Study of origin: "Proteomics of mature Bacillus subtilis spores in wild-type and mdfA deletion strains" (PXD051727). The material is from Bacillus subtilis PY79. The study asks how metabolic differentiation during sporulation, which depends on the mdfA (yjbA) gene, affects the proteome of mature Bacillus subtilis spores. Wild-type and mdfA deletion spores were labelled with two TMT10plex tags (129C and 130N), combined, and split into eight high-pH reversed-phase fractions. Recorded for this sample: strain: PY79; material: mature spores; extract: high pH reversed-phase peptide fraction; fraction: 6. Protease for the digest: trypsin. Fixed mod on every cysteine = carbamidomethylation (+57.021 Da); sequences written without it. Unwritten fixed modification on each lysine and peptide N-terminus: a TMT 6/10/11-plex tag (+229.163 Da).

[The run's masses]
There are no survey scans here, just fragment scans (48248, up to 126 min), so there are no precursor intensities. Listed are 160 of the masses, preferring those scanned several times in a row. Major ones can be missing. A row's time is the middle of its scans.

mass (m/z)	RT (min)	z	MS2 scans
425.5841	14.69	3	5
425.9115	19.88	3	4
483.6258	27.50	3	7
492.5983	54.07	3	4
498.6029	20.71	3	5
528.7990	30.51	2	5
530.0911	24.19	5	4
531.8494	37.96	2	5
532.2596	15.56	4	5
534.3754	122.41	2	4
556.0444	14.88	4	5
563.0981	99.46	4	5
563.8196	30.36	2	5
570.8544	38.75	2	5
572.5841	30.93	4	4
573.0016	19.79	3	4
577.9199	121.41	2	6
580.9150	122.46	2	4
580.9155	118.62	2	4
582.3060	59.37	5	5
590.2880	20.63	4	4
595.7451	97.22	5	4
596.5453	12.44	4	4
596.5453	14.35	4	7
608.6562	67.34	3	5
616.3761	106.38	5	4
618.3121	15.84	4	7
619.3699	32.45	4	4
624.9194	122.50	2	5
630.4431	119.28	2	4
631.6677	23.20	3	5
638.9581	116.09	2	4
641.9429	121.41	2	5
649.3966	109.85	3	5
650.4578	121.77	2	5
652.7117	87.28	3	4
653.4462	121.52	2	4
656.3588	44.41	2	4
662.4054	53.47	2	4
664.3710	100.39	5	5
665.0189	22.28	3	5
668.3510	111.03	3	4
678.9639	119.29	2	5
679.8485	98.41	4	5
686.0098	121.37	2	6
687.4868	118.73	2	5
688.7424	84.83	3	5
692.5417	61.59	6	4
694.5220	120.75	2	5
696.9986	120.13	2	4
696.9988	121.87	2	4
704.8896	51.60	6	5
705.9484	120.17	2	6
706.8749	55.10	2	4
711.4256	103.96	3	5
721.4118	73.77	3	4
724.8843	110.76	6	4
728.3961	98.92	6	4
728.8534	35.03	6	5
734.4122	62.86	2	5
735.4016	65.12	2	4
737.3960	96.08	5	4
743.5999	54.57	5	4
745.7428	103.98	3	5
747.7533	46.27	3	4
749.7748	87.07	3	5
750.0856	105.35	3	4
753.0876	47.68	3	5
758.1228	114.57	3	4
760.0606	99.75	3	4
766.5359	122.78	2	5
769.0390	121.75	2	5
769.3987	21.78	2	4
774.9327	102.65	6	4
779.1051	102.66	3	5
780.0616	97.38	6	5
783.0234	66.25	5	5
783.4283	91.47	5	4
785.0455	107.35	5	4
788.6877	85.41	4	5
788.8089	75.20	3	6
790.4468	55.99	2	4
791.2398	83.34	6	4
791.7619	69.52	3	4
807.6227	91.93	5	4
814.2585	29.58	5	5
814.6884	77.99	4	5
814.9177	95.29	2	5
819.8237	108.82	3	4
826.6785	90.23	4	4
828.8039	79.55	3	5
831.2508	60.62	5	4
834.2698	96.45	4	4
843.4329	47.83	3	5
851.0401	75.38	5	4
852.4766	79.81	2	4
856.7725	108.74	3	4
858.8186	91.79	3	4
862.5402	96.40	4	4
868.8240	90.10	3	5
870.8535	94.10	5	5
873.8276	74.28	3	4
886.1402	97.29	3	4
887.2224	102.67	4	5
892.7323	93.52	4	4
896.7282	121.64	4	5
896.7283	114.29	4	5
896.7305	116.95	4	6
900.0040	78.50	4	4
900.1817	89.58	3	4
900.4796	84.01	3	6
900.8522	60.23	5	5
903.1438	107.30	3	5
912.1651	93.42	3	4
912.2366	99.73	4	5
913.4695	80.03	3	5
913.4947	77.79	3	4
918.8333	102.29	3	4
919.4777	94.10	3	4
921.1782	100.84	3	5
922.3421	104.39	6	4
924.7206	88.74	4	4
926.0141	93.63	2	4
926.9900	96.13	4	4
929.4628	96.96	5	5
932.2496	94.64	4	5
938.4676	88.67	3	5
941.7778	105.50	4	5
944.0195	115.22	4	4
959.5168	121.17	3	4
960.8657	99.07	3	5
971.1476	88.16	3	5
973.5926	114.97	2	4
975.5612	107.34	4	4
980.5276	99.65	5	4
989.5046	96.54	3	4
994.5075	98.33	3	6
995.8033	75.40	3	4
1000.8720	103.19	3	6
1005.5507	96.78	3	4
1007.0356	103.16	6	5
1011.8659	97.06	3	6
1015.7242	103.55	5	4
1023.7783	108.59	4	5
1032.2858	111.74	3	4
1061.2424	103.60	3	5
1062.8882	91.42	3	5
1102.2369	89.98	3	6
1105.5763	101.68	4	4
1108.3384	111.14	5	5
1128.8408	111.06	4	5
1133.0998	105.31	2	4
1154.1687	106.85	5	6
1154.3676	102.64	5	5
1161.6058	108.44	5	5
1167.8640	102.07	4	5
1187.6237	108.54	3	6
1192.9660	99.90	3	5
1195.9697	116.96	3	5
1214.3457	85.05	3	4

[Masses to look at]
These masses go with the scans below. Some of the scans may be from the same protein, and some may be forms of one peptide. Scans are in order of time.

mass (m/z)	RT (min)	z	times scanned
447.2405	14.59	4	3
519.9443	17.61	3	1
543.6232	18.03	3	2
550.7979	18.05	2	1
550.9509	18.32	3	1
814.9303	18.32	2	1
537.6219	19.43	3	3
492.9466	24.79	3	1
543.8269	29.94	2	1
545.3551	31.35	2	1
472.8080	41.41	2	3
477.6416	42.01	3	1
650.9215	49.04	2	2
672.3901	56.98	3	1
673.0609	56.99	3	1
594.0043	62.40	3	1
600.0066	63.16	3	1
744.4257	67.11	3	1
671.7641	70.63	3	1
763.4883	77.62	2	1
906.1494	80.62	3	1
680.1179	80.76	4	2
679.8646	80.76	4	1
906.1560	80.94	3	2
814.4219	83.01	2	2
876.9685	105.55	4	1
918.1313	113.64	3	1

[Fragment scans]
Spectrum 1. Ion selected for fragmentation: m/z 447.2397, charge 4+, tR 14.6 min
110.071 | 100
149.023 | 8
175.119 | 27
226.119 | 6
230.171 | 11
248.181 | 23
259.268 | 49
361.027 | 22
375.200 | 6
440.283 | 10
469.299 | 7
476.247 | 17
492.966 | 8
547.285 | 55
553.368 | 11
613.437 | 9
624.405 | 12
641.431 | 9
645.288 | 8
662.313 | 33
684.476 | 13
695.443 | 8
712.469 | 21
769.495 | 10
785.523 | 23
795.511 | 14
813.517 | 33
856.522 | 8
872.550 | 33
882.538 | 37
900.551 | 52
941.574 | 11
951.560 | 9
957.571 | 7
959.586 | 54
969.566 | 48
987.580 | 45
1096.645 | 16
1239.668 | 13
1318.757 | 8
Explained peaks:
m/z 110.071: imm. H
m/z 175.119: y1
m/z 230.171: intact tag
m/z 375.200: y3
m/z 440.283: b2-NH3
m/z 476.247: y4
m/z 547.285: y5
m/z 553.368: b3-NH3
m/z 613.437: a4
m/z 624.405: b4-NH3
m/z 641.431: b4
m/z 645.288: y6-NH3
m/z 662.313: y6
m/z 684.476: a5
m/z 695.443: b5-NH3
m/z 712.469: b5
m/z 785.523: a6
m/z 795.511: b6-H2O
m/z 813.517: b6
m/z 872.550: a7
m/z 882.538: b7-H2O
m/z 900.551: b7
m/z 959.586: a8
m/z 969.566: b8-H2O
m/z 987.580: b8
m/z 1239.668: b10
Best hit: RALAATSSHN[+0.9840]ATAER
Chance of being right: 0.99

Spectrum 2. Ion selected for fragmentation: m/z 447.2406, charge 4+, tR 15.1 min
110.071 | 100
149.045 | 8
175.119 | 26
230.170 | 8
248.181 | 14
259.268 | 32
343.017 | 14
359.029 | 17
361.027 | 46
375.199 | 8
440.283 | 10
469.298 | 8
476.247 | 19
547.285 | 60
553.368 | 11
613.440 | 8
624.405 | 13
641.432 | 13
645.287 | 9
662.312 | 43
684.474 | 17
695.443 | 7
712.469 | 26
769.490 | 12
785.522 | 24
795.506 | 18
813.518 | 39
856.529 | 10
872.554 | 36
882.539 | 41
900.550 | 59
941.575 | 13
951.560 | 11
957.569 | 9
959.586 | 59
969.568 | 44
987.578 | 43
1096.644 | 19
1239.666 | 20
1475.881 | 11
Same precursor as scan 1. Shared peaks include scan 1's b7, b8, b10, y1, y3, y4, y5 and y6.
Explained peaks:
m/z 110.071: imm. H
m/z 175.119: y1
m/z 230.170: intact tag
m/z 375.199: y3
m/z 440.283: b2-NH3
m/z 476.247: y4
m/z 547.285: y5
m/z 553.368: b3-NH3
m/z 613.440: a4
m/z 624.405: b4-NH3
m/z 641.432: b4
m/z 645.287: y6-NH3
m/z 662.312: y6
m/z 684.474: a5
m/z 695.443: b5-NH3
m/z 712.469: b5
m/z 785.522: a6
m/z 795.506: b6-H2O
m/z 813.518: b6
m/z 872.554: a7
m/z 882.539: b7-H2O
m/z 900.550: b7
m/z 959.586: a8
m/z 969.568: b8-H2O
m/z 987.578: b8
m/z 1239.666: b10
Best hit: RALAATSSHN[+0.9840]ATAER
Chance of being right: 0.99

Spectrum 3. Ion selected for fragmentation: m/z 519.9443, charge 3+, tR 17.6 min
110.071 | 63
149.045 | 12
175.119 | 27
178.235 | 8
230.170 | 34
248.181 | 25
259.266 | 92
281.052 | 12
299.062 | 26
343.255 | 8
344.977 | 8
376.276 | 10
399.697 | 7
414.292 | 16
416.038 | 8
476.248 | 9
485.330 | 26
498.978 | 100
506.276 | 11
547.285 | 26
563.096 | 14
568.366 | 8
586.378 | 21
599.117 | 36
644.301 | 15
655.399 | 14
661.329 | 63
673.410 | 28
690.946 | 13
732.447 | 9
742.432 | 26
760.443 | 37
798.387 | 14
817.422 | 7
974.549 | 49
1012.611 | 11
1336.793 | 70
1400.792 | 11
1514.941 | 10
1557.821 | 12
Against scan 1, the neutral mass is about 228.12 Da lighter. The peaks in common include that scan's y1, y4 and y5.
Explained peaks:
m/z 110.071: imm. H
m/z 175.119: y1
m/z 230.170: intact tag
m/z 343.255: b1
m/z 399.697: y7++
m/z 414.292: b2
m/z 476.248: y4
m/z 485.330: b3
m/z 506.276: b8++
m/z 547.285: y5
m/z 568.366: b4-H2O
m/z 586.378: b4
m/z 644.301: y6-NH3
m/z 655.399: b5-H2O
m/z 661.329: y6
m/z 673.410: b5
m/z 732.447: a6
m/z 742.432: b6-H2O
m/z 760.443: b6
m/z 798.387: y7
m/z 1557.821: precursor
Best hit: LAATSSHNATAER
Chance of being right: 0.99

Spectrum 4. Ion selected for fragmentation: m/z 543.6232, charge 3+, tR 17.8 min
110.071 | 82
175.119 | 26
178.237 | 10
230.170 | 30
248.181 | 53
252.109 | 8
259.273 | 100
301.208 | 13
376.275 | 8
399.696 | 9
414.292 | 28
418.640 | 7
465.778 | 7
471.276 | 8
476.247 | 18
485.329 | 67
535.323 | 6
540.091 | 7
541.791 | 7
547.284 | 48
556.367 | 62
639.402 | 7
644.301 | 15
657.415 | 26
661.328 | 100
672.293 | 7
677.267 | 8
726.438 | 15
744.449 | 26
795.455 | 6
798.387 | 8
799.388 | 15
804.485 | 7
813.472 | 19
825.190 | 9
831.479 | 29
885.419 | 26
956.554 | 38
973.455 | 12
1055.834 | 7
Against scan 3, this peptide measures about 71.04 Da heavier. Recurring here: that scan's y1, y4, y5, y6, y7 and y7++. Moved by the same mass: scan 3's b1 to 414.292 (b2 here), b2 to 485.329 (b3 here), b3 to 556.367 (b4 here), b4 to 657.415 (b5 here), b5 to 744.449 (b6 here).
Explained peaks:
m/z 110.071: imm. H
m/z 175.119: y1
m/z 230.170: intact tag
m/z 252.109: int HN
m/z 301.208: b1
m/z 399.696: y7++
m/z 414.292: b2
m/z 476.247: y4
m/z 485.329: b3
m/z 541.791: b9++
m/z 547.284: y5
m/z 556.367: b4
m/z 639.402: b5-H2O
m/z 644.301: y6-NH3
m/z 657.415: b5
m/z 661.328: y6
m/z 726.438: b6-H2O
m/z 744.449: b6
m/z 798.387: y7
m/z 813.472: b7-H2O
m/z 831.479: b7
m/z 885.419: y8
Best hit: ALAATSSHNATAER
Chance of being right: 0.99

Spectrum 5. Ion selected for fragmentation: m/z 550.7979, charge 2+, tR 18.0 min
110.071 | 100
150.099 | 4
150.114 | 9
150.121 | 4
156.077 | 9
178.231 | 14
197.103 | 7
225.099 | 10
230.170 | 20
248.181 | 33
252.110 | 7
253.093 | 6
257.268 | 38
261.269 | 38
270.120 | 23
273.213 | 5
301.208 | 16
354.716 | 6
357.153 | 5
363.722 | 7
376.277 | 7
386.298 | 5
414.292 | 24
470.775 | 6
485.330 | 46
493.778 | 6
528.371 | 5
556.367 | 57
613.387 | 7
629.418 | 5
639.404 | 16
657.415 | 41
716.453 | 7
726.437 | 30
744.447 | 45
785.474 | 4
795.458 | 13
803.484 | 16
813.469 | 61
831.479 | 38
Relative to scan 4, this peptide measures about 528.27 Da lighter. The peaks in common include that scan's b1, b2, b3, b4, b5, b6 and b7. Shifted by that mass: scan 4's y7 to 270.120 (y2 here), y8 to 357.153 (y3 here).
Explained peaks:
m/z 110.071: imm. H
m/z 197.103: int SH-CO
m/z 225.099: int SH
m/z 230.170: intact tag
m/z 252.110: y2-H2O
m/z 253.093: y2-NH3
m/z 270.120: y2
m/z 273.213: a1
m/z 301.208: b1
m/z 357.153: y3
m/z 386.298: a2
m/z 414.292: b2
m/z 485.330: b3
m/z 528.371: a4
m/z 556.367: b4
m/z 629.418: a5
m/z 639.404: b5-H2O
m/z 657.415: b5
m/z 716.453: a6
m/z 726.437: b6-H2O
m/z 744.447: b6
m/z 803.484: a7
m/z 813.469: b7-H2O
m/z 831.479: b7
Best hit: ALAATSSHN
Chance of being right: 0.99

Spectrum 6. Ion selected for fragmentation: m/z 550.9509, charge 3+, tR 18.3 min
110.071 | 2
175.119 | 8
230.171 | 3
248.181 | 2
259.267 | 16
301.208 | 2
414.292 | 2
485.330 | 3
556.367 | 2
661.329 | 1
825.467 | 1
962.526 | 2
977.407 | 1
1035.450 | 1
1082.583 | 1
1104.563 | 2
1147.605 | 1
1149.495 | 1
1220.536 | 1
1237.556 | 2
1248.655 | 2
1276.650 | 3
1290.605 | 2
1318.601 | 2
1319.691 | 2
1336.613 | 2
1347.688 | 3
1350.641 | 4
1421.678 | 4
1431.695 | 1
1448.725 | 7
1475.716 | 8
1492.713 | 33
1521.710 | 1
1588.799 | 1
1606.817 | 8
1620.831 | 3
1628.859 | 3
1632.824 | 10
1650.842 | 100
Explained peaks: no assignments
Best hit: no confident match

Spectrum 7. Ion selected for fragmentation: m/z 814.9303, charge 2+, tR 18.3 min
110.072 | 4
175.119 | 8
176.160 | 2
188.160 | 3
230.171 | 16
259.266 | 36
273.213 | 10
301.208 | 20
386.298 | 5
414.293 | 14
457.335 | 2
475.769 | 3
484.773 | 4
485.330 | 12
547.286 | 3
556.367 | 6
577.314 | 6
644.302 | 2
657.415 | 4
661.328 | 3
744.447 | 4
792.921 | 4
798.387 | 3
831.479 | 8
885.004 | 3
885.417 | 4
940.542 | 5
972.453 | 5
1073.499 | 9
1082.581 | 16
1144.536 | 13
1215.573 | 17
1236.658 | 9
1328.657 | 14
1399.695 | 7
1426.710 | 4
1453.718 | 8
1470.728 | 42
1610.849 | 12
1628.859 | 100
Same neutral mass as scan 4, at another charge. Recurring here: scan 4's b5, b6, b7, y1, y5, y6, y7 and y8.
Explained peaks:
m/z 110.072: imm. H
m/z 175.119: y1
m/z 230.171: intact tag
m/z 273.213: a1
m/z 301.208: b1
m/z 386.298: a2
m/z 414.293: b2
m/z 457.335: a3
m/z 475.769: b8-H2O++
m/z 484.773: b8++
m/z 485.330: b3
m/z 547.286: y5
m/z 556.367: b4
m/z 577.314: b10++
m/z 644.302: y6-NH3
m/z 657.415: b5
m/z 661.328: y6
m/z 744.447: b6
m/z 798.387: y7
m/z 831.479: b7
m/z 885.417: y8
m/z 972.453: y9
m/z 1073.499: y10
m/z 1082.581: b9
m/z 1144.536: y11
m/z 1215.573: y12
m/z 1236.658: b11-H2O
m/z 1328.657: y13
m/z 1628.859: precursor
Best hit: ALAATSSHNATAER
Chance of being right: 0.99

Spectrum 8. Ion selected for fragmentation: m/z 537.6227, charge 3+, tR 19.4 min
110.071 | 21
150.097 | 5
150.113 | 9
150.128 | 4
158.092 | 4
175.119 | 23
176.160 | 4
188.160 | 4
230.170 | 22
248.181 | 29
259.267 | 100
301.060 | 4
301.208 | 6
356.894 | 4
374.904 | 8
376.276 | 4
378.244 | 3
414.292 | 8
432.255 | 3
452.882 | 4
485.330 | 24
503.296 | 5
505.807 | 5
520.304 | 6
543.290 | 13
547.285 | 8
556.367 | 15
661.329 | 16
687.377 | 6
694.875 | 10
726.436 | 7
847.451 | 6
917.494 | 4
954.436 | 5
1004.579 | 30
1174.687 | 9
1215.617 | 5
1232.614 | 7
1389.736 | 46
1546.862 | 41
Explained peaks:
m/z 110.071: imm. H
m/z 158.092: y1-NH3
m/z 175.119: y1
m/z 230.170: intact tag
m/z 301.208: b1
m/z 414.292: b2
m/z 485.330: b3
m/z 547.285: y5
m/z 556.367: b4
m/z 661.329: y6
m/z 726.436: b6
m/z 954.436: y9
Best hit: ALAATS[-18.0106]SHNATAER
Chance of being right: 0.45
Could also be: ALAATSS[-18.0106]HNATAER, 0.30; ALAAT[-18.0106]SSHNATAER, 0.15
These differ only in where the modification sits.

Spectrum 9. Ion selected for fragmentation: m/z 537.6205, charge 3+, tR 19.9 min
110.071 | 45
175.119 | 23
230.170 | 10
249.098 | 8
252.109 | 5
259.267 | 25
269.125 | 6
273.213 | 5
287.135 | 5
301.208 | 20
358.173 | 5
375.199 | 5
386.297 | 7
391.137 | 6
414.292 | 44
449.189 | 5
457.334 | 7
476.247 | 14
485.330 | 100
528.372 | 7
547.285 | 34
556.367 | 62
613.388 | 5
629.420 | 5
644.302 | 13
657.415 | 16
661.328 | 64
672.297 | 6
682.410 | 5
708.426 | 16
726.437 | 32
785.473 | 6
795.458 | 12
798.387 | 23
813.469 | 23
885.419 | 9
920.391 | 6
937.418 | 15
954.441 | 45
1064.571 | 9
Against scan 7, this peptide measures about 18.01 Da lighter. Shared peaks include that scan's b3, b4, b5, y1, y5, y6, y7 and y8. Moved by the same mass: that scan's b6 to 726.437, b7 to 813.469, b9 to 1064.571, y9 to 954.441.
Explained peaks:
m/z 110.071: imm. H
m/z 175.119: y1
m/z 230.170: intact tag
m/z 252.109: int HN
m/z 273.213: a1
m/z 287.135: y2-NH3
m/z 301.208: b1
m/z 358.173: y3-NH3
m/z 375.199: y3
m/z 386.297: a2
m/z 414.292: b2
m/z 457.334: a3
m/z 476.247: y4
m/z 485.330: b3
m/z 528.372: a4
m/z 547.285: y5
m/z 556.367: b4
m/z 629.420: a5
m/z 644.302: y6-NH3
m/z 657.415: b5
m/z 661.328: y6
m/z 708.426: b6-H2O
m/z 726.437: b6
m/z 785.473: a7
m/z 795.458: b7-H2O
m/z 798.387: y7
m/z 813.469: b7
m/z 885.419: y8
m/z 937.418: y9-NH3
m/z 954.441: y9
m/z 1064.571: b9
Best hit: ALAATS[-18.0106]SHNATAER
Chance of being right: 0.90

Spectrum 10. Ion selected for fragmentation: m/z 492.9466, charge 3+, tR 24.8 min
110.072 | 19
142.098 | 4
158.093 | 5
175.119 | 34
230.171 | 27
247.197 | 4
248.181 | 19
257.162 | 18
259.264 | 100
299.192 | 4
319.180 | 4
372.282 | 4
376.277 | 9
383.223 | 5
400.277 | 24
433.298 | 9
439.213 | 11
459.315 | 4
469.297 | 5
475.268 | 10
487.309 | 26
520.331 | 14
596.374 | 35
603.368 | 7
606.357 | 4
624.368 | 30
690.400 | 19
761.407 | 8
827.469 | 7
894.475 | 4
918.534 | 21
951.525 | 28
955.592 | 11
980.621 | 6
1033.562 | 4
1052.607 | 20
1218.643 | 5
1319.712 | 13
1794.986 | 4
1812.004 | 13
Explained peaks:
m/z 110.072: imm. H
m/z 230.171: intact tag
m/z 372.282: a2
m/z 376.277: y1
m/z 400.277: b2
m/z 433.298: y2
m/z 459.315: a3
m/z 469.297: b3-H2O
m/z 487.309: b3
m/z 520.331: y3
m/z 596.374: a4
m/z 603.368: y4-CH4SO
m/z 606.357: b4-H2O
m/z 624.368: b4
m/z 690.400: y5-CH4SO
Best hit: IGSHVSM[+15.9949]SGK
Chance of being right: 0.99

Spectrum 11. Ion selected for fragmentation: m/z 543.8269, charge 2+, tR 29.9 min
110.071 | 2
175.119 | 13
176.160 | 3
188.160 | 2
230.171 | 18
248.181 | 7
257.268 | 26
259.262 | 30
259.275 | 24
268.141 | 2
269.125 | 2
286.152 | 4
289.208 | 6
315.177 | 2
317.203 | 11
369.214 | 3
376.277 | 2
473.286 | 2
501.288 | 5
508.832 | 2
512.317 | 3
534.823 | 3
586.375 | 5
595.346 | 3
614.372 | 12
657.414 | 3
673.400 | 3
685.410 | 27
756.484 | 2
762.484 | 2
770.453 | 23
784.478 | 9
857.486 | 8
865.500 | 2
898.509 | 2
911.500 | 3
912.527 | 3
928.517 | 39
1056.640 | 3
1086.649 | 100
Explained peaks:
m/z 175.119: y1
m/z 230.171: intact tag
m/z 286.152: y2-NH3
m/z 289.208: a1
m/z 317.203: b1
m/z 369.214: int PSLA
m/z 473.286: y4
m/z 501.288: b3
m/z 534.823: precursor-H2O++
m/z 586.375: a4
m/z 614.372: b4
m/z 657.414: a5
m/z 673.400: y6
m/z 685.410: b5
m/z 756.484: a6
m/z 770.453: y7
m/z 784.478: b6
m/z 1086.649: precursor
Best hit: SPSLAVQR
Chance of being right: 0.99

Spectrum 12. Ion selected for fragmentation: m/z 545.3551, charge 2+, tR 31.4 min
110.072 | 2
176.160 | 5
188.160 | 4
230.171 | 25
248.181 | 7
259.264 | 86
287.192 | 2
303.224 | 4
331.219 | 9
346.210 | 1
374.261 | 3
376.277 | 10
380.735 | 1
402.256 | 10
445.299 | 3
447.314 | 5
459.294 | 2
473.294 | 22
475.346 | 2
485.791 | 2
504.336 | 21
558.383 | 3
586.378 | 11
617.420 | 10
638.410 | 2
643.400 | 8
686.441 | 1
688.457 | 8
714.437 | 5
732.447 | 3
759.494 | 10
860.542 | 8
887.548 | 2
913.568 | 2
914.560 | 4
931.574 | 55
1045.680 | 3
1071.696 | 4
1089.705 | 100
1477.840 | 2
Explained peaks:
m/z 230.171: intact tag
m/z 303.224: a1
m/z 331.219: b1
m/z 374.261: a2
m/z 376.277: y1
m/z 402.256: b2
m/z 445.299: a3
m/z 447.314: y2
m/z 473.294: b3
m/z 504.336: y3
m/z 558.383: a4
m/z 586.378: b4
m/z 617.420: y4
m/z 643.400: b5
m/z 686.441: a6
m/z 688.457: y5
m/z 714.437: b6
m/z 759.494: y6
m/z 1089.705: precursor
Best hit: TAAIGAK
Chance of being right: 0.99

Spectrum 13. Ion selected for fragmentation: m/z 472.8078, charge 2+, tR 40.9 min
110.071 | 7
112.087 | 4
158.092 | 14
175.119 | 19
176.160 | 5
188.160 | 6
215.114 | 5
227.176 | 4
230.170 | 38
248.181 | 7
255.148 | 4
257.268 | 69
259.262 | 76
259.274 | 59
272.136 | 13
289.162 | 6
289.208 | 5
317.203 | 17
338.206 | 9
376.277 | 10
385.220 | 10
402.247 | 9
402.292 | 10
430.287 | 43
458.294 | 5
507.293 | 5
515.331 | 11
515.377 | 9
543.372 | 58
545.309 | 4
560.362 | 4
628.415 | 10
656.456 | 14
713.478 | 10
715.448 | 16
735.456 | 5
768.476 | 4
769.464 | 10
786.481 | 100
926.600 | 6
Explained peaks:
m/z 112.087: imm. R-NH3
m/z 158.092: y1-NH3
m/z 175.119: y1
m/z 215.114: y2-NH3
m/z 230.170: intact tag
m/z 272.136: y3-NH3
m/z 289.162: y3
m/z 289.208: a1
m/z 317.203: b1
m/z 385.220: y4-NH3
m/z 402.247: y4
m/z 402.292: a2
m/z 430.287: b2
m/z 515.331: y5
m/z 515.377: a3
m/z 543.372: b3
m/z 628.415: y6
m/z 656.456: b4
m/z 713.478: b5
Best hit: SIIIGGR
Chance of being right: 0.99

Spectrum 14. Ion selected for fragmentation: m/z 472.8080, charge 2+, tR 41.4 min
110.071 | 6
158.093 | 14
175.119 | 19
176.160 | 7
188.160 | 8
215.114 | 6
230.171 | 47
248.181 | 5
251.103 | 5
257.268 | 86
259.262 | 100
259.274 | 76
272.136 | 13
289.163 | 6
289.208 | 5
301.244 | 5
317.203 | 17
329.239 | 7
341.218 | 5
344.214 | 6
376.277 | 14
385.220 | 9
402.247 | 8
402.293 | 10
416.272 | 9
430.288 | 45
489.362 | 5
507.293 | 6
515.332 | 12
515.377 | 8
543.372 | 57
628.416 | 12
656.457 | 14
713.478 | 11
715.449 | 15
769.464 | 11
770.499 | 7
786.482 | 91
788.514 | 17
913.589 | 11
Same precursor as scan 13. Recurring here: scan 13's b3, b4, b5, y1, y3, y4, y5 and y6.
Explained peaks:
m/z 158.093: y1-NH3
m/z 175.119: y1
m/z 215.114: y2-NH3
m/z 230.171: intact tag
m/z 272.136: y3-NH3
m/z 289.163: y3
m/z 289.208: a1
m/z 317.203: b1
m/z 341.218: int IIGG
m/z 385.220: y4-NH3
m/z 402.247: y4
m/z 402.293: a2
m/z 430.288: b2
m/z 515.332: y5
m/z 515.377: a3
m/z 543.372: b3
m/z 628.416: y6
m/z 656.457: b4
m/z 713.478: b5
m/z 770.499: b6
Best hit: SIIIGGR
Chance of being right: 0.99

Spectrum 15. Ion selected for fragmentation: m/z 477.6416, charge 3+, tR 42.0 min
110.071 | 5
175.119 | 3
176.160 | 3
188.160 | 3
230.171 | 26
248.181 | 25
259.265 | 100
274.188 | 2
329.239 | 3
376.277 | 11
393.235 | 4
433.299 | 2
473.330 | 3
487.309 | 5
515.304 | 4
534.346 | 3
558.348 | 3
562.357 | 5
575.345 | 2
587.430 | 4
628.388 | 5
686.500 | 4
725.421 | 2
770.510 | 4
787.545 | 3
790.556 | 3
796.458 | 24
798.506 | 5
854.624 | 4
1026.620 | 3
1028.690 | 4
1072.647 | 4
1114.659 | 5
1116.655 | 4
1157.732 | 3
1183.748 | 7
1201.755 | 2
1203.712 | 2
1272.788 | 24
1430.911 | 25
Explained peaks:
m/z 175.119: y1
m/z 230.171: intact tag
m/z 274.188: y2
m/z 587.430: b1
m/z 787.545: b3
m/z 1028.690: b5
m/z 1157.732: b6
m/z 1430.911: precursor
Best hit: KLSIQEVR
Chance of being right: 0.90

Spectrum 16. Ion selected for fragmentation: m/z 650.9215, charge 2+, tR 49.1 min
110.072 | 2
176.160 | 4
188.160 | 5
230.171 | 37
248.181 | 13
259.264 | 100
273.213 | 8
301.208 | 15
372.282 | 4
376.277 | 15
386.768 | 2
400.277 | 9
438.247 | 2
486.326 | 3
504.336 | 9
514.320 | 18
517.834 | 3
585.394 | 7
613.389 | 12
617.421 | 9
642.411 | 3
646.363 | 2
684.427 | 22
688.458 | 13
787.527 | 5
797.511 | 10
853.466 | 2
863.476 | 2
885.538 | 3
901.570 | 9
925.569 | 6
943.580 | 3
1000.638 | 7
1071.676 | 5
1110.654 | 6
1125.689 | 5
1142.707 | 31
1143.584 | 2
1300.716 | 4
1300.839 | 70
Explained peaks:
m/z 230.171: intact tag
m/z 273.213: a1
m/z 301.208: b1
m/z 372.282: a2
m/z 376.277: y1
m/z 400.277: b2
m/z 486.326: a3
m/z 504.336: y2
m/z 514.320: b3
m/z 585.394: a4
m/z 613.389: b4
m/z 617.421: y3
m/z 642.411: precursor-NH3++
m/z 684.427: b5
m/z 688.458: y4
m/z 787.527: y5
m/z 797.511: b6
m/z 901.570: y6
m/z 925.569: b7
m/z 1000.638: y7
m/z 1300.839: precursor
Best hit: AVNVALQK
Chance of being right: 0.99

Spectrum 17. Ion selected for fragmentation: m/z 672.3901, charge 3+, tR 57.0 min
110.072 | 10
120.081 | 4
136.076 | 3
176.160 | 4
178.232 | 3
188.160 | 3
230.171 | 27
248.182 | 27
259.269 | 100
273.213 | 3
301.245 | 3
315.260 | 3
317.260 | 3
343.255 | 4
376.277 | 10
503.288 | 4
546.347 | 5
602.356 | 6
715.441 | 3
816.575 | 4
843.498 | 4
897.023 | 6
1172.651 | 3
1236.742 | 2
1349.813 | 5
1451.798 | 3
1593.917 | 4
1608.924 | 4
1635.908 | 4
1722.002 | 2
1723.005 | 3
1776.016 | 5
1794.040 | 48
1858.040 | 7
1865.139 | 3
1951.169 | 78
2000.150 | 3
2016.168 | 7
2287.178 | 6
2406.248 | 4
Explained peaks:
m/z 136.076: imm. Y
m/z 230.171: intact tag
m/z 315.260: a1
m/z 343.255: b1
m/z 376.277: y1
m/z 503.288: b2
m/z 602.356: b3
m/z 715.441: b4
m/z 816.575: y3-CH4SO
m/z 843.498: b5
m/z 1236.742: y6-CH4SO
m/z 1608.924: y9-CH4SO
Best hit: ICVIQYEM[+15.9949]KK
Chance of being right: 0.90

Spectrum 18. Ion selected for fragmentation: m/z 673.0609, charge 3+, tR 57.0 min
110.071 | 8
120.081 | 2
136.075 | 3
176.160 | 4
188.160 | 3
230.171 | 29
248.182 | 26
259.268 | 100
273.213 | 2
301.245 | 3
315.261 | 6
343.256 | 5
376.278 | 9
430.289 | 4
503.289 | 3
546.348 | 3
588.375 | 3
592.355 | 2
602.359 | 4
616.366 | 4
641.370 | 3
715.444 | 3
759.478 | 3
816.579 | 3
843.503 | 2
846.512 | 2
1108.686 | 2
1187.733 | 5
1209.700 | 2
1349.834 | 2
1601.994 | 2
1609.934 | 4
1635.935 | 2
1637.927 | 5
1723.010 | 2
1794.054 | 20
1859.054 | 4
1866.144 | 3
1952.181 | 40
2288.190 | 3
Explained peaks:
m/z 136.075: imm. Y
m/z 230.171: intact tag
m/z 315.261: a1
m/z 343.256: b1
m/z 376.278: y1
m/z 503.289: b2
m/z 602.359: b3
m/z 715.444: b4
m/z 816.579: y3-CH4SO
m/z 843.503: b5
m/z 1108.686: y5-CH4SO
m/z 1349.834: y7-CH4SO
Best hit: ICVIQYEM[+15.9949]KK at M+2
Chance of being right: 0.85

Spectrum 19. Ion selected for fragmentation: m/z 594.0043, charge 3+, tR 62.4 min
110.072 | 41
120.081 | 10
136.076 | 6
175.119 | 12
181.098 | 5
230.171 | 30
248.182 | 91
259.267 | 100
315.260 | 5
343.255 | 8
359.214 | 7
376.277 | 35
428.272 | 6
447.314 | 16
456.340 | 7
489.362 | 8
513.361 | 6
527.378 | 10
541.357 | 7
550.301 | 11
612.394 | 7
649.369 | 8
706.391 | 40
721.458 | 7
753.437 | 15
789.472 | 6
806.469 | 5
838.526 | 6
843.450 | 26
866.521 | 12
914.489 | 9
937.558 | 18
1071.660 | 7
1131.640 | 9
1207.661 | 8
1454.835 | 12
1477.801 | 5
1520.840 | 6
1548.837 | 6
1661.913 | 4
Explained peaks:
m/z 110.072: imm. H
m/z 120.081: imm. F
m/z 175.119: y1
m/z 230.171: intact tag
m/z 359.214: b1
m/z 550.301: y4
m/z 649.369: y5
m/z 706.391: y6
m/z 753.437: b5
m/z 838.526: a6
m/z 843.450: y7
m/z 866.521: b6
m/z 914.489: y8
m/z 937.558: b7
m/z 1131.640: b9
m/z 1207.661: y11
Best hit: ETIPT[-18.0106]IAHGVVFER
Chance of being right: 0.60
Could also be: ET[-18.0106]IPTIAHGVVFER, 0.30
These differ only in where the modification sits.

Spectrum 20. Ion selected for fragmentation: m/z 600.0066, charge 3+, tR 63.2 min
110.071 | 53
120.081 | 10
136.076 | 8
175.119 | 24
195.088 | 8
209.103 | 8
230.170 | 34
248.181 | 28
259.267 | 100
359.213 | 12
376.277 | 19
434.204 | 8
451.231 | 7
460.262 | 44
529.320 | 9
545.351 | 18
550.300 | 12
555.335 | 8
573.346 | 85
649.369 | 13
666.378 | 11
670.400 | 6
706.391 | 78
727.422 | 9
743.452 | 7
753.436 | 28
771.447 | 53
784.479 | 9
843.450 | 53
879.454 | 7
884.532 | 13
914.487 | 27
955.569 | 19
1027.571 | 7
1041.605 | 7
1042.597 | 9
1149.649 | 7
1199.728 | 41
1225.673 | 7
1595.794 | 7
Explained peaks:
m/z 110.071: imm. H
m/z 120.081: imm. F
m/z 175.119: y1
m/z 195.088: int HG
m/z 209.103: int AH
m/z 230.170: intact tag
m/z 359.213: b1
m/z 434.204: y3-NH3
m/z 451.231: y3
m/z 460.262: b2
m/z 545.351: a3
m/z 550.300: y4
m/z 555.335: b3-H2O
m/z 573.346: b3
m/z 649.369: y5
m/z 670.400: b4
m/z 706.391: y6
m/z 743.452: a5
m/z 753.436: b5-H2O
m/z 771.447: b5
m/z 843.450: y7
m/z 884.532: b6
m/z 914.487: y8
m/z 955.569: b7
m/z 1027.571: y9
m/z 1149.649: b9
m/z 1225.673: y11
Best hit: ETIPTIAHGVVFER
Chance of being right: 0.99

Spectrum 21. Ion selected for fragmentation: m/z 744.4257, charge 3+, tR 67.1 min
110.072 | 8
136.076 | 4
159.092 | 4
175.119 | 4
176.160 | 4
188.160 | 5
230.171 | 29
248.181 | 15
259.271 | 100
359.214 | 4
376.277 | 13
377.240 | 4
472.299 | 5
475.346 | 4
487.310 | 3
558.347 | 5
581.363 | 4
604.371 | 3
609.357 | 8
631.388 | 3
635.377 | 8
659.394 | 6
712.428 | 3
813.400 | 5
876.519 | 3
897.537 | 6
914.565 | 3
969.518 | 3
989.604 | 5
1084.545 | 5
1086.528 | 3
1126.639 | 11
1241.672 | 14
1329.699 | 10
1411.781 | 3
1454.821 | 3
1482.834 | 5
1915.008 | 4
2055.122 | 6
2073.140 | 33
Explained peaks:
m/z 230.171: intact tag
m/z 376.277: y1
m/z 475.346: y2
m/z 487.310: b3
m/z 558.347: b4
m/z 635.377: y3
m/z 659.394: b5
m/z 876.519: y6
m/z 897.537: b7-NH3
m/z 914.565: b7
m/z 989.604: y7
m/z 1126.639: b9
m/z 1241.672: b10
m/z 1411.781: b12
Best hit: GSLATVRPDDLGAICVK at M+1
Chance of being right: 0.99

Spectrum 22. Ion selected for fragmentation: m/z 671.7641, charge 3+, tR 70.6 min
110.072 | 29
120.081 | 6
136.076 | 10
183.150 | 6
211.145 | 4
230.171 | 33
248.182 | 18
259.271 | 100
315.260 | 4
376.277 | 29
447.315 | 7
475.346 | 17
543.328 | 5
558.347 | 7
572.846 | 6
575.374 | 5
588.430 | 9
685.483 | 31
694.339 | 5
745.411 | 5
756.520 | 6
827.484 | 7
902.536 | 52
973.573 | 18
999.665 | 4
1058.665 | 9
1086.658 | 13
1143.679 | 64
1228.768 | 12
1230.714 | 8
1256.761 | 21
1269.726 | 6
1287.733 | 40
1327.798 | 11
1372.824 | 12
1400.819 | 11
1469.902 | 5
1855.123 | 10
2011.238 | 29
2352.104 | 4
Explained peaks:
m/z 183.150: int PL-CO
m/z 211.145: int PL
m/z 230.171: intact tag
m/z 376.277: y1
m/z 475.346: y2
m/z 588.430: y3
m/z 685.483: y4
m/z 756.520: y5
m/z 902.536: b4
m/z 973.573: b5
m/z 1058.665: a6
m/z 1086.658: b6
m/z 1143.679: b7
m/z 1228.768: a8
m/z 1256.761: b8
m/z 1327.798: b9
Best hit: EKADALGLAPLVK at M+1
Chance of being right: 0.99

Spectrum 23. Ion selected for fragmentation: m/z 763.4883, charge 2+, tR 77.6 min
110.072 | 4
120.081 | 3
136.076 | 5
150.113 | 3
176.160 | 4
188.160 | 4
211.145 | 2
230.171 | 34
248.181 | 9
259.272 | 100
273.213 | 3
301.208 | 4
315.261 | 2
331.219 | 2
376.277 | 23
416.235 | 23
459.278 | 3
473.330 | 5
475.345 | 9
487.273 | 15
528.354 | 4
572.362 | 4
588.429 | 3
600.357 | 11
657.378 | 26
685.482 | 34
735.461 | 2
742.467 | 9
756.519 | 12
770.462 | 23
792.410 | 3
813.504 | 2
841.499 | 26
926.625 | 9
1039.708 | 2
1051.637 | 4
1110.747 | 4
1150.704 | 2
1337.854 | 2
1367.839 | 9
Explained peaks:
m/z 211.145: int PL
m/z 230.171: intact tag
m/z 273.213: a1
m/z 301.208: b1
m/z 376.277: y1
m/z 416.235: b2
m/z 459.278: a3
m/z 475.345: y2
m/z 487.273: b3
m/z 572.362: a4
m/z 588.429: y3
m/z 600.357: b4
m/z 657.378: b5
m/z 685.482: y4
m/z 742.467: a6
m/z 756.519: y5
m/z 770.462: b6
m/z 813.504: a7
m/z 841.499: b7
m/z 926.625: y7
m/z 1039.708: y8
m/z 1051.637: b9
m/z 1110.747: y9
m/z 1150.704: b10
Best hit: ADALGLAPLVK
Chance of being right: 0.99

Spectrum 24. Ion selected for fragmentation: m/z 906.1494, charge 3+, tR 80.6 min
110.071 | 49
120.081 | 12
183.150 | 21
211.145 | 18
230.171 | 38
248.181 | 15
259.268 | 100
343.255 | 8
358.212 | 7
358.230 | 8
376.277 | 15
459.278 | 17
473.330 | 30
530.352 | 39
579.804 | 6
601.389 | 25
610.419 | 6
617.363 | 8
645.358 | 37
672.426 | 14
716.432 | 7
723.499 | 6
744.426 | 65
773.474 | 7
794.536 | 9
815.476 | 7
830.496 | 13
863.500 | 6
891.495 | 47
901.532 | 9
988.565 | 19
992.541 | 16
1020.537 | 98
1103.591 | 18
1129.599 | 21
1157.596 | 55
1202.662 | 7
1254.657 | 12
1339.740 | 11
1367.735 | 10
Explained peaks:
m/z 110.071: imm. H
m/z 120.081: imm. F
m/z 183.150: int PI-CO
m/z 211.145: int PI
m/z 230.171: intact tag
m/z 358.212: int PIF
m/z 358.230: b1
m/z 376.277: y1
m/z 459.278: b2
m/z 473.330: y2
m/z 530.352: y3
m/z 601.389: y4
m/z 617.363: a3
m/z 645.358: b3
m/z 672.426: y5
m/z 716.432: a4
m/z 744.426: b4
m/z 773.474: y6
m/z 830.496: y7
m/z 863.500: a5
m/z 891.495: b5
m/z 901.532: y8
m/z 988.565: y9
m/z 992.541: a6
m/z 1020.537: b6
m/z 1103.591: y10
m/z 1129.599: y19++
m/z 1157.596: b7
m/z 1202.662: y11
m/z 1254.657: b8
m/z 1339.740: a9
m/z 1367.735: b9
Best hit: QTWVFEHPIFVN[+0.9840]SAGTAAGPK
Chance of being right: 0.99

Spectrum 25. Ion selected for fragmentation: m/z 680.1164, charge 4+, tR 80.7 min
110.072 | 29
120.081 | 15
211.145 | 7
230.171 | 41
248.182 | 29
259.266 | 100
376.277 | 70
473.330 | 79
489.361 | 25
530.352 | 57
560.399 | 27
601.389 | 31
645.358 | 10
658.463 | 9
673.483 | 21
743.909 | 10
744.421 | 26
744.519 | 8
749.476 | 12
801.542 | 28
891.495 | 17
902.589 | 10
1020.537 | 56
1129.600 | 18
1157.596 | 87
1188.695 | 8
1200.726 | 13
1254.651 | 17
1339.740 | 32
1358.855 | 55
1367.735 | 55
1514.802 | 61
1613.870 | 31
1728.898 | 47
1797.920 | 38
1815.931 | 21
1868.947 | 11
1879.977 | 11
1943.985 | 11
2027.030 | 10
Explained peaks:
m/z 110.072: imm. H
m/z 120.081: imm. F
m/z 211.145: int PI
m/z 230.171: intact tag
m/z 376.277: y1
m/z 473.330: y2
m/z 530.352: y3
m/z 601.389: y4
m/z 645.358: b3
m/z 744.421: b4
m/z 891.495: b5
m/z 1020.537: b6
m/z 1129.600: y19++
m/z 1157.596: b7
m/z 1254.651: b8
m/z 1339.740: a9
m/z 1367.735: b9
m/z 1514.802: b10
m/z 1613.870: b11
m/z 1728.898: b12
m/z 1797.920: b13-H2O
m/z 1815.931: b13
m/z 1868.947: b14-H2O
m/z 1943.985: b15
m/z 2027.030: b16-H2O
Best hit: QTWVFEHPIFVN[+0.9840]SAGTAAGPK at M+1
Chance of being right: 0.85
Could also be: QTWVFEHPIFVNSAGTAAGPK at M+2, 0.05
Deamidation and a 13C precursor both add about 1 Da.

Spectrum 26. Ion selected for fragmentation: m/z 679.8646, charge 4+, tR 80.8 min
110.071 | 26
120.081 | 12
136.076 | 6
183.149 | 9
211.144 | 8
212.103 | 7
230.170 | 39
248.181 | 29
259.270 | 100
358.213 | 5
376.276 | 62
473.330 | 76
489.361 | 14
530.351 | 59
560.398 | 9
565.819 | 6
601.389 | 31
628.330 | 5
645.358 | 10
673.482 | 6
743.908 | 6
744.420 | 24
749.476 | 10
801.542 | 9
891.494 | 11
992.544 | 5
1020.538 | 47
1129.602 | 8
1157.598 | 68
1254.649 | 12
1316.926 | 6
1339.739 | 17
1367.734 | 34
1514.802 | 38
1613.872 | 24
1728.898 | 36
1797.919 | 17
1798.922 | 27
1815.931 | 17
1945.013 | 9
Same neutral mass as scan 24, at another charge and at about the same time. Recurring here: that scan's b7, b8, b9, y1, y2, y3, y4 and y19++.
Explained peaks:
m/z 110.071: imm. H
m/z 120.081: imm. F
m/z 183.149: int PI-CO
m/z 211.144: int PI
m/z 230.170: intact tag
m/z 358.213: int PIF
m/z 376.276: y1
m/z 473.330: y2
m/z 530.351: y3
m/z 601.389: y4
m/z 628.330: b3-NH3
m/z 645.358: b3
m/z 744.420: b4
m/z 891.494: b5
m/z 992.544: a6
m/z 1020.538: b6
m/z 1129.602: y19++
m/z 1157.598: b7
m/z 1254.649: b8
m/z 1339.739: a9
m/z 1367.734: b9
m/z 1514.802: b10
m/z 1613.872: b11
m/z 1728.898: b12
m/z 1797.919: b13-H2O
m/z 1798.922: b13-H2O M+1
m/z 1815.931: b13
Best hit: QTWVFEHPIFVN[+0.9840]SAGTAAGPK
Chance of being right: 0.85
Could also be: QTWVFEHPIFVNSAGTAAGPK at M+1, 0.05
Deamidation and a 13C precursor both add about 1 Da.

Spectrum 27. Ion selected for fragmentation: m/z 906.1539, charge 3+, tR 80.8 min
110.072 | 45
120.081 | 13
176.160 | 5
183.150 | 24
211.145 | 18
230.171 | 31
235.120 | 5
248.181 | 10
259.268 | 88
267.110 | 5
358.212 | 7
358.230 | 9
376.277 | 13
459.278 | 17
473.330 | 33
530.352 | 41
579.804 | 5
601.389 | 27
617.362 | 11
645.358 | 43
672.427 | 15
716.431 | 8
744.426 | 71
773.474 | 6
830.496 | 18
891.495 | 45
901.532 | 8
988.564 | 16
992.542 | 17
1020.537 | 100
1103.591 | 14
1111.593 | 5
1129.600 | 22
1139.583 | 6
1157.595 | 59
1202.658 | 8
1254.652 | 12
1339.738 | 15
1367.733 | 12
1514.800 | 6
Same neutral mass as scan 26, in a different charge state and at about the same time. Recurring here: that scan's b8, b9, b10, y1, y2, y3, y4 and y19++.
Explained peaks:
m/z 110.072: imm. H
m/z 120.081: imm. F
m/z 183.150: int PI-CO
m/z 211.145: int PI
m/z 230.171: intact tag
m/z 235.120: int HP
m/z 267.110: int EH
m/z 358.212: int PIF
m/z 358.230: b1
m/z 376.277: y1
m/z 459.278: b2
m/z 473.330: y2
m/z 530.352: y3
m/z 601.389: y4
m/z 617.362: a3
m/z 645.358: b3
m/z 672.427: y5
m/z 716.431: a4
m/z 744.426: b4
m/z 773.474: y6
m/z 830.496: y7
m/z 891.495: b5
m/z 901.532: y8
m/z 988.564: y9
m/z 992.542: a6
m/z 1020.537: b6
m/z 1103.591: y10
m/z 1129.600: y19++
m/z 1139.583: b7-H2O
m/z 1157.595: b7
m/z 1202.658: y11
m/z 1254.652: b8
m/z 1339.738: a9
m/z 1367.733: b9
m/z 1514.800: b10
Best hit: QTWVFEHPIFVN[+0.9840]SAGTAAGPK
Chance of being right: 0.99

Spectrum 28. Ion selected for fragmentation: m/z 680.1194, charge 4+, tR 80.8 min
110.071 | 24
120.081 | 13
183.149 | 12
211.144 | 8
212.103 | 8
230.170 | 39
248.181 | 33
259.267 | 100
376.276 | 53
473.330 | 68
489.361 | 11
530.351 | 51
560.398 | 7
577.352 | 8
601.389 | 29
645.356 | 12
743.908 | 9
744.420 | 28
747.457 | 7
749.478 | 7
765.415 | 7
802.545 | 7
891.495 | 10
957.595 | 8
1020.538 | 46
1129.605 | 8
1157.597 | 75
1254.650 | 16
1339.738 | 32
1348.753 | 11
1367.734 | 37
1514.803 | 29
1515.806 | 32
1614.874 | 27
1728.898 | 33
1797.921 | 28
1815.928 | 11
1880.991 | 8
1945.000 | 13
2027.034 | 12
Explained peaks:
m/z 110.071: imm. H
m/z 120.081: imm. F
m/z 183.149: int PI-CO
m/z 211.144: int PI
m/z 230.170: intact tag
m/z 376.276: y1
m/z 473.330: y2
m/z 530.351: y3
m/z 601.389: y4
m/z 645.356: b3
m/z 744.420: b4
m/z 891.495: b5
m/z 1020.538: b6
m/z 1129.605: y19++
m/z 1157.597: b7
m/z 1254.650: b8
m/z 1339.738: a9
m/z 1367.734: b9
m/z 1514.803: b10
m/z 1515.806: b10 M+1
m/z 1728.898: b12
m/z 1797.921: b13-H2O
m/z 1815.928: b13
m/z 2027.034: b16-H2O
Best hit: QTWVFEHPIFVN[+0.9840]SAGTAAGPK at M+1
Chance of being right: 0.80
Could also be: QTWVFEHPIFVNSAGTAAGPK at M+2, 0.05
Deamidation and a 13C precursor both add about 1 Da.

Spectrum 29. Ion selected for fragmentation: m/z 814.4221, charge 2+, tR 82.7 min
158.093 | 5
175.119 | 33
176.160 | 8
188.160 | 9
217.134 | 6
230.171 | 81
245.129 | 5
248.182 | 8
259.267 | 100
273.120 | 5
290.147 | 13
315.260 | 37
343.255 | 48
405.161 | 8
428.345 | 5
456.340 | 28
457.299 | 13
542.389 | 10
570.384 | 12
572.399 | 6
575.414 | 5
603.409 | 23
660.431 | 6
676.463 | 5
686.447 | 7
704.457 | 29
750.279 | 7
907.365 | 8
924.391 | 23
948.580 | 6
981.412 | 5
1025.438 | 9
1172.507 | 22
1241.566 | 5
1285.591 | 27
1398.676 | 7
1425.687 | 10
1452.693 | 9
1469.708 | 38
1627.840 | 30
Explained peaks:
m/z 158.093: y1-NH3
m/z 175.119: y1
m/z 217.134: int PF-CO
m/z 230.171: intact tag
m/z 245.129: int PF
m/z 273.120: y2-NH3
m/z 290.147: y2
m/z 315.260: a1
m/z 343.255: b1
m/z 405.161: int PFC
m/z 428.345: a2
m/z 456.340: b2
m/z 575.414: a3
m/z 603.409: b3
m/z 676.463: a4
m/z 686.447: b4-H2O
m/z 704.457: b4
m/z 750.279: int PFCTED
m/z 907.365: y7-NH3
m/z 924.391: y7
m/z 948.580: b6
m/z 1025.438: y8
m/z 1172.507: y9
m/z 1285.591: y10
m/z 1627.840: precursor
Best hit: IIFTPFCTEDR
Chance of being right: 0.99

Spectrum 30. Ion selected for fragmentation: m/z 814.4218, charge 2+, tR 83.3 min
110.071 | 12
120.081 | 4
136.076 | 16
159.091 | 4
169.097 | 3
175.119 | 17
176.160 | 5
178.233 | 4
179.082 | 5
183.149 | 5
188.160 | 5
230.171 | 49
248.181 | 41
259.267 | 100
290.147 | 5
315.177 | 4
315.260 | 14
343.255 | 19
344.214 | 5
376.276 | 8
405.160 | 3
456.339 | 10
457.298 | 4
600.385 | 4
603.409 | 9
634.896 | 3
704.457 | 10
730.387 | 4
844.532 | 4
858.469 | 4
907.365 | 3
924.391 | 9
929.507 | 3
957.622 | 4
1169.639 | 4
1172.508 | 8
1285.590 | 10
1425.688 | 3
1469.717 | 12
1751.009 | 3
Same precursor as scan 29. Recurring here: that scan's b2, b3, b4, y1, y2, y7, y9 and y10.
Explained peaks:
m/z 120.081: imm. F
m/z 175.119: y1
m/z 230.171: intact tag
m/z 290.147: y2
m/z 315.260: a1
m/z 343.255: b1
m/z 405.160: int PFC
m/z 456.339: b2
m/z 603.409: b3
m/z 704.457: b4
m/z 907.365: y7-NH3
m/z 924.391: y7
m/z 1172.508: y9
m/z 1285.590: y10
Best hit: IIFTPFCTEDR
Chance of being right: 0.99

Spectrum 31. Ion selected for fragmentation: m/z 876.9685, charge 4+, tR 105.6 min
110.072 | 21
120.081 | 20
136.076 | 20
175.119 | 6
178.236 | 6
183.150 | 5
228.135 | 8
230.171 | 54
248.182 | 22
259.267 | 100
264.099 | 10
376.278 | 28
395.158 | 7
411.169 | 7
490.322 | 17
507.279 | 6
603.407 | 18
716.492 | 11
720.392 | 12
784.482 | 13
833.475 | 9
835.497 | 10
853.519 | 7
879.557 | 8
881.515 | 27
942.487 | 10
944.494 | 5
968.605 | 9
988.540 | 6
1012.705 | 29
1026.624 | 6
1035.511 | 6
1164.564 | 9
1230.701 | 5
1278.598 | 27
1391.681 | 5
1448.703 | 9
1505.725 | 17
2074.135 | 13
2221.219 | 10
Explained peaks:
m/z 110.072: imm. H
m/z 120.081: imm. F
m/z 136.076: imm. Y
m/z 175.119: y1
m/z 230.171: intact tag
m/z 507.279: b2
m/z 720.392: b4
m/z 833.475: b5
m/z 2074.135: y15
Best hit: YNVNIIGGSHFVEEEGKIYN[+0.9840]IAYLFR
Chance of being right: 0.35

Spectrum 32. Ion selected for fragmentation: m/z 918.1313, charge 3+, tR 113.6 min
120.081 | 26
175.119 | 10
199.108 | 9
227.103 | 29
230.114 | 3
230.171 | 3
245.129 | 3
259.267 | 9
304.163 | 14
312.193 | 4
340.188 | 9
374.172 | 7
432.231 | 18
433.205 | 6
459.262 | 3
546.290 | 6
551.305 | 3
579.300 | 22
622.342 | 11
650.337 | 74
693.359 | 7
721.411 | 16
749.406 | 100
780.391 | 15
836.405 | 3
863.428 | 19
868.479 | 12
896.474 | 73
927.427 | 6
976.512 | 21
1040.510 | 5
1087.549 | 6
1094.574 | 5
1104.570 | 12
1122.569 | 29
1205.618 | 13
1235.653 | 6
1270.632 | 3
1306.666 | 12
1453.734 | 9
Explained peaks:
m/z 120.081: imm. F
m/z 175.119: y1
m/z 199.108: int PE-CO
m/z 227.103: int PE
m/z 230.114: int TQ
m/z 230.171: intact tag
m/z 245.129: int FP
m/z 304.163: y2
m/z 340.188: int PEI
m/z 374.172: int FPE
m/z 432.231: b2
m/z 433.205: y3
m/z 546.290: y4
m/z 551.305: a3
m/z 579.300: b3
m/z 622.342: a4
m/z 650.337: b4
m/z 693.359: y5
m/z 721.411: a5
m/z 749.406: b5
m/z 780.391: y6
m/z 863.428: y7-CH4SO
m/z 868.479: a6
m/z 896.474: b6
m/z 927.427: y7
m/z 976.512: y8-CH4SO
m/z 1040.510: y8
m/z 1087.549: y18++
m/z 1094.574: a8
m/z 1104.570: y9-CH4SO
m/z 1122.569: b8
m/z 1205.618: y10-CH4SO
m/z 1235.653: b9
m/z 1306.666: y11-CH4SO
m/z 1453.734: y12-CH4SO
Best hit: SDFAVFPEIFTTQLM[+15.9949]SFLEER
Chance of being right: 0.99

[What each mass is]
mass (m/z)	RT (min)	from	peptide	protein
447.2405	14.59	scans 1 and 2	RALAATSSHN[+0.9840]ATAER	spoVAD
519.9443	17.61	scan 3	LAATSSHNATAER	spoVAD
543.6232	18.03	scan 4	ALAATSSHNATAER	spoVAD
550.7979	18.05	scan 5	ALAATSSHN	spoVAD
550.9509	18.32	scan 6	unknown	-
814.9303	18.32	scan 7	ALAATSSHNATAER	spoVAD
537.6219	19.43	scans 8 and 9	ALAATS[-18.0106]SHNATAER	spoVAD
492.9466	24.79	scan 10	IGSHVSM[+15.9949]SGK	nfo
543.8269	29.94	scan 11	SPSLAVQR	yhcX
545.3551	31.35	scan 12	TAAIGAK	nfo
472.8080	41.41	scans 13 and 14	SIIIGGR	yhcX
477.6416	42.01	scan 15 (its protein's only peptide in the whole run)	KLSIQEVR	Flagellar assembly protein FliH (A0A0D1KV67) (rests on one peptide)
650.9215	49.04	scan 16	AVNVALQK	spoVAD
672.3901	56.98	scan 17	ICVIQYEM[+15.9949]KK	yhcX
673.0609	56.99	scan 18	ICVIQYEM[+15.9949]KK at M+2	yhcX
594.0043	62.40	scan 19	ETIPT[-18.0106]IAHGVVFER (site uncertain)	spoVAD
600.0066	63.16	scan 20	ETIPTIAHGVVFER	spoVAD
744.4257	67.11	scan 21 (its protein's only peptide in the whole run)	GSLATVRPDDLGAICVK at M+1	fadA (rests on one peptide)
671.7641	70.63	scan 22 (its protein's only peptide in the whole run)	EKADALGLAPLVK at M+1	fadA (rests on one peptide)
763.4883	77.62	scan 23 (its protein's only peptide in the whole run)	ADALGLAPLVK	fadA (rests on one peptide)
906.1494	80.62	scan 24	QTWVFEHPIFVN[+0.9840]SAGTAAGPK	spoVAD
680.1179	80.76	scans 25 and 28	QTWVFEHPIFVN[+0.9840]SAGTAAGPK at M+1	spoVAD
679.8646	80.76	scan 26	QTWVFEHPIFVN[+0.9840]SAGTAAGPK	spoVAD
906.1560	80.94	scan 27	QTWVFEHPIFVN[+0.9840]SAGTAAGPK	spoVAD
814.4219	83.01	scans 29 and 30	IIFTPFCTEDR	yhcX
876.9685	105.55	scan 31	YNVNIIGGSHFVEEEGKIYN[+0.9840]IAYLFR (only a guess)	yhcX, if the peptide is right
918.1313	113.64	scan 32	SDFAVFPEIFTTQLM[+15.9949]SFLEER	yhcX

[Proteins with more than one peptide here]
- Scans 1, 2, 3, 4, 5, 7, 8, 9, 16, 19, 20, 24, 25, 26, 27 and 28: 7 peptides of Stage V sporulation protein AD (spoVAD, P40869). These scans cover residues 7-27, 62-69, 131-145 and 320-333 of its 338 residues.
- Scans 10 and 12: 2 peptides of Probable endonuclease 4 (nfo, P54476). These scans cover residues 4-13 and 99-105 of its 297 residues.
- Scans 11, 13, 14, 17, 18, 29, 30 and 32: 5 peptides of Probable hydrolase YhcX (yhcX, P54608). These scans cover residues 140-146, 231-240, 263-291 and 398-408 of its 513 residues. Scan 31 may belong here too.
- Scans 21, 22 and 23: 3 peptides of 3-ketoacyl-CoA thiolase (fadA, O32177). These scans cover residues 20-36 and 261-273 of its 391 residues.